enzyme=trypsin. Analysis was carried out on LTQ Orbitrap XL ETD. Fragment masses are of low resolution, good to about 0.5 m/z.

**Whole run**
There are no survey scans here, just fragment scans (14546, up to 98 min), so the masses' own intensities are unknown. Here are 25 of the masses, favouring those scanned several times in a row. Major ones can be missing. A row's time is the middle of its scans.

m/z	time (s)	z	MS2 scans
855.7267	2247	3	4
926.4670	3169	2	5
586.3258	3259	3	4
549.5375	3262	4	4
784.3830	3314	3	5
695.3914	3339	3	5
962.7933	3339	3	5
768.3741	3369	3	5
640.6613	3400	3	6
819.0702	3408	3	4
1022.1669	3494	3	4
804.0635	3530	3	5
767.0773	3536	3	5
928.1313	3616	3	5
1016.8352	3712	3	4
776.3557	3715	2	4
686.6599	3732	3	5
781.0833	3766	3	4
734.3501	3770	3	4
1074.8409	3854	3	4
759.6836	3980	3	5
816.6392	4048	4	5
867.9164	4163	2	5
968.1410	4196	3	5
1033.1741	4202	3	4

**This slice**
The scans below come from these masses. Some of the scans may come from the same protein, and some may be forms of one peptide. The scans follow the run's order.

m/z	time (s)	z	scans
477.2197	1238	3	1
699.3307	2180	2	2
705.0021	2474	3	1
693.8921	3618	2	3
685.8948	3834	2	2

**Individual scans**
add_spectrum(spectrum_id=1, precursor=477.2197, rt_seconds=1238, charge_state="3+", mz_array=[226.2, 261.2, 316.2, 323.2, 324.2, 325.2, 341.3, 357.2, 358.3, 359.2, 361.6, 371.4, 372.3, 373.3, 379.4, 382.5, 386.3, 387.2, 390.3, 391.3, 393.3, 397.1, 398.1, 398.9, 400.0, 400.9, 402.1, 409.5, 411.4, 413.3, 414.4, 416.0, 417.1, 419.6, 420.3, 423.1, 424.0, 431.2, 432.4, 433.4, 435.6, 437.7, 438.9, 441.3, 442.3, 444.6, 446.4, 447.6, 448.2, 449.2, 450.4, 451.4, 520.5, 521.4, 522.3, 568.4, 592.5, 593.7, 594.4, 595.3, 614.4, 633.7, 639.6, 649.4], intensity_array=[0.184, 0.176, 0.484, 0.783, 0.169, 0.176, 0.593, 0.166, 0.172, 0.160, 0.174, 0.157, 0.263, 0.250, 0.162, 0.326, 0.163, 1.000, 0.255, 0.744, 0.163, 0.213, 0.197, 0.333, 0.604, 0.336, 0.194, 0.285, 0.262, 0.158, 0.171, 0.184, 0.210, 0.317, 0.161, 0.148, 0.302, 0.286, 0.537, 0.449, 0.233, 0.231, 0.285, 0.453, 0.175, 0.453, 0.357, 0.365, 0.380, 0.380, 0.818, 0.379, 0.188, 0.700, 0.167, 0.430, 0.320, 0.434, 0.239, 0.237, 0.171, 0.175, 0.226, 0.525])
What it could be: {"DKFENM[+15.9949]GAQM[+15.9949]VK": "99%"}
Fragment ions:
226.2,b2-H2O
325.2,y6^2
391.3,b3 or b6^2
393.3,y3
398.9,y7^2
520.5,y9^2 or b4
521.4,y4
522.3,y4 13C
592.5,y5
593.7,y10^2
649.4,y6

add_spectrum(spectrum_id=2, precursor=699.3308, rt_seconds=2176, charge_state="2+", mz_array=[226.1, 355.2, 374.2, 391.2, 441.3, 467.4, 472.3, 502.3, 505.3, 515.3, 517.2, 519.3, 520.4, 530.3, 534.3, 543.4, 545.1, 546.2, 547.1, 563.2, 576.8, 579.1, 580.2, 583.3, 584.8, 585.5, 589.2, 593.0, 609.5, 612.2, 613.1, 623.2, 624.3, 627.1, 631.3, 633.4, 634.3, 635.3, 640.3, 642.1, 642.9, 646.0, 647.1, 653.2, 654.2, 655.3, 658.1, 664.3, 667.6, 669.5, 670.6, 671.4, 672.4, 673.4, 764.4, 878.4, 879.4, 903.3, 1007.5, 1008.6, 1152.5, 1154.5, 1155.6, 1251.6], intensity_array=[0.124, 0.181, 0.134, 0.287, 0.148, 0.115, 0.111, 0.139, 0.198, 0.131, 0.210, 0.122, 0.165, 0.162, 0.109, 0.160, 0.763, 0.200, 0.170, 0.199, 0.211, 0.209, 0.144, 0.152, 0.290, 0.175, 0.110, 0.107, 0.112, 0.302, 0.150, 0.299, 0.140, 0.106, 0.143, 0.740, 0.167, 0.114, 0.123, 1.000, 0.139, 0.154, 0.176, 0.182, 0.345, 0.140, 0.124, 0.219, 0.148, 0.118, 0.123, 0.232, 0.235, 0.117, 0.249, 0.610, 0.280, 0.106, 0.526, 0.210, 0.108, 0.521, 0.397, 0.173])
What it could be: {"DKFENMGAQMVK": "99%"}
Fragment ions:
226.1,b2-H2O
374.2,b3-NH3
391.2,b3
502.3,b4-H2O
505.3,y4
520.4,b4
633.4,y6
642.1,y11^2
764.4,y7
878.4,y8
879.4,y8 13C
1007.5,y9
1008.6,y9 13C
1152.5,b10
1154.5,y10
1155.6,y10 13C
1251.6,b11

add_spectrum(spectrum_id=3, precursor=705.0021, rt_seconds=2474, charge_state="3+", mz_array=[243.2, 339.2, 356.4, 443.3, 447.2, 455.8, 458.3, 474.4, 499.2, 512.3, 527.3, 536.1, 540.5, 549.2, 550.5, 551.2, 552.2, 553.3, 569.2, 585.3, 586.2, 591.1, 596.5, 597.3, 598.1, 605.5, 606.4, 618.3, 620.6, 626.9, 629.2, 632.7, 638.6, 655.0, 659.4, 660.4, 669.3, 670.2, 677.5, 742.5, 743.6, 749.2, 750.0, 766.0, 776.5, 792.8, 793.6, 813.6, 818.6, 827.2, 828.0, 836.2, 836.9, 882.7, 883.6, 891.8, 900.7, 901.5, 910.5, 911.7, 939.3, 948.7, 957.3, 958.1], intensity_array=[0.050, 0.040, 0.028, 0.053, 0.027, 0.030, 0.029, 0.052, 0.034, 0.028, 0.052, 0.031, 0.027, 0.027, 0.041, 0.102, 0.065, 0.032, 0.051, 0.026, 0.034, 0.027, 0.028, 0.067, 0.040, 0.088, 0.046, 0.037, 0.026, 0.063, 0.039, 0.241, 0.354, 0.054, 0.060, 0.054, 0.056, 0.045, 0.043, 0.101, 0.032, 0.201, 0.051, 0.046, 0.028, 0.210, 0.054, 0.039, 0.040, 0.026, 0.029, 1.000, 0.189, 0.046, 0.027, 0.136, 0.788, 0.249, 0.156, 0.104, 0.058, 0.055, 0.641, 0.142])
What it could be: {"AEIESSTSDYDIEKLQER": "90%"}
Fragment ions:
443.3,b4
527.3,y4-H2O
597.3,y9^2
638.6,y16^3
655.0,y10^2
749.2,y12^2
792.8,y13^2
836.2,y14^2
891.8,y15-H2O^2 or y15-NH3^2
900.7,y15^2
957.3,y16^2

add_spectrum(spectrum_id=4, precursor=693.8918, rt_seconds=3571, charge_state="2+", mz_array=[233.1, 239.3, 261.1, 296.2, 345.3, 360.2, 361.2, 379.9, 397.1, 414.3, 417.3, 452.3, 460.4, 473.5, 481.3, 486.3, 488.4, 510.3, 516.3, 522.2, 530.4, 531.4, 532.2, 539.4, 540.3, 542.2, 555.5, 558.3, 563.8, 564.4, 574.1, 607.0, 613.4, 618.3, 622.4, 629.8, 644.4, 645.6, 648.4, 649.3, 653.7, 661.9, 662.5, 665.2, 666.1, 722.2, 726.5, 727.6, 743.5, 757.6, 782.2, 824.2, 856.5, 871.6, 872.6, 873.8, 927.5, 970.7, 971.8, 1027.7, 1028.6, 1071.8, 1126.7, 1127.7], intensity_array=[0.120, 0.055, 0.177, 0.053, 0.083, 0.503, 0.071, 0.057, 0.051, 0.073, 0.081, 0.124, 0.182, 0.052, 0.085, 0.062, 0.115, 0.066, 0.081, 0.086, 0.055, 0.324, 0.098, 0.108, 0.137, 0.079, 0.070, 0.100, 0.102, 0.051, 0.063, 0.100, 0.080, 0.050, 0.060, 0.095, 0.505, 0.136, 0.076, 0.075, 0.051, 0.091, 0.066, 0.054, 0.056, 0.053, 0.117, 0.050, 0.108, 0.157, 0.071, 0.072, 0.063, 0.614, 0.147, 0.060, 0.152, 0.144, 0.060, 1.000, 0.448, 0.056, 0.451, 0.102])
What it could be: {"M[+15.9949]LVGVNILADAVR": "99%"}
Fragment ions:
233.1,a2
261.1,b2
345.3,y3
360.2,b3
361.2,b3 13C
417.3,b4
460.4,y4
488.4,a5
516.3,b5
531.4,y5
532.2,y5 13C
613.4,b6-NH3
644.4,y6
645.6,y6 13C
726.5,b7-NH3
727.6,b7-NH3 13C
743.5,b7
757.6,y7
856.5,b8
871.6,y8
872.6,y8 13C
927.5,b9
970.7,y9
971.8,y9 13C
1027.7,y10
1028.6,y10 13C
1126.7,y11
1127.7,y11 13C

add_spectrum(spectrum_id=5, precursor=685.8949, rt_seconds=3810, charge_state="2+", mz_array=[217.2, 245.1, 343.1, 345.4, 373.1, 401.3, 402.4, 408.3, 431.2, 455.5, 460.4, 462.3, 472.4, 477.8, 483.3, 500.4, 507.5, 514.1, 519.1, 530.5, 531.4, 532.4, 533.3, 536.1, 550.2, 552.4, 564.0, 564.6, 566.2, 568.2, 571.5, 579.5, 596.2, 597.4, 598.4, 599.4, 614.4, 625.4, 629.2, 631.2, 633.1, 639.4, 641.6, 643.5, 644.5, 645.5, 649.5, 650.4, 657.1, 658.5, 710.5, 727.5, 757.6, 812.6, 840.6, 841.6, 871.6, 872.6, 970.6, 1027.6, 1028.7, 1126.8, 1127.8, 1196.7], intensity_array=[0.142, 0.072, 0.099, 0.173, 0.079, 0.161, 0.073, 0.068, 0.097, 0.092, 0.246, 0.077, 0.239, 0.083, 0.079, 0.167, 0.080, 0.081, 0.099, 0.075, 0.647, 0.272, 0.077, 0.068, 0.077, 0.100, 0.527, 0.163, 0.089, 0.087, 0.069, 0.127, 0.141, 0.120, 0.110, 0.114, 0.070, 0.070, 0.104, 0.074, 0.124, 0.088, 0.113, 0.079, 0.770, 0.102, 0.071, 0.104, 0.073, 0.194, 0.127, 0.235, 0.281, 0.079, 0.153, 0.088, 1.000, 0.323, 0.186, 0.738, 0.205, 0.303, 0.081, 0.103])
Compared with scan 4, this peptide measures about 15.99 Da lighter. Recurring here: that scan's y4, y5, y6, y7, y8, y9, y10 and y11. Shifted by that mass: that scan's b2 to 245.1, b4 to 401.3, b5 to 500.4, b7 to 727.5, b8 to 840.6.
What it could be: {"MLVGVNILADAVR": "99%"}
Fragment ions:
217.2,a2
245.1,b2
345.4,y3
401.3,b4
460.4,y4
472.4,a5
483.3,b5-NH3
500.4,b5
531.4,y5
532.4,y5 13C
564.0,y11^2
614.4,b6
644.5,y6
645.5,y6 13C
710.5,b7-NH3
727.5,b7
757.6,y7
812.6,a8
840.6,b8
841.6,b8 13C
871.6,y8
872.6,y8 13C
970.6,y9
1027.6,y10
1028.7,y10 13C
1126.8,y11
1127.8,y11 13C
1196.7,b12

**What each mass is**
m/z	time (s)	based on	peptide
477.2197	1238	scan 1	DKFENM[+15.9949]GAQM[+15.9949]VK
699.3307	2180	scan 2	DKFENMGAQMVK
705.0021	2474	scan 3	AEIESSTSDYDIEKLQER
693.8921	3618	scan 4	M[+15.9949]LVGVNILADAVR
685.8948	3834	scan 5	MLVGVNILADAVR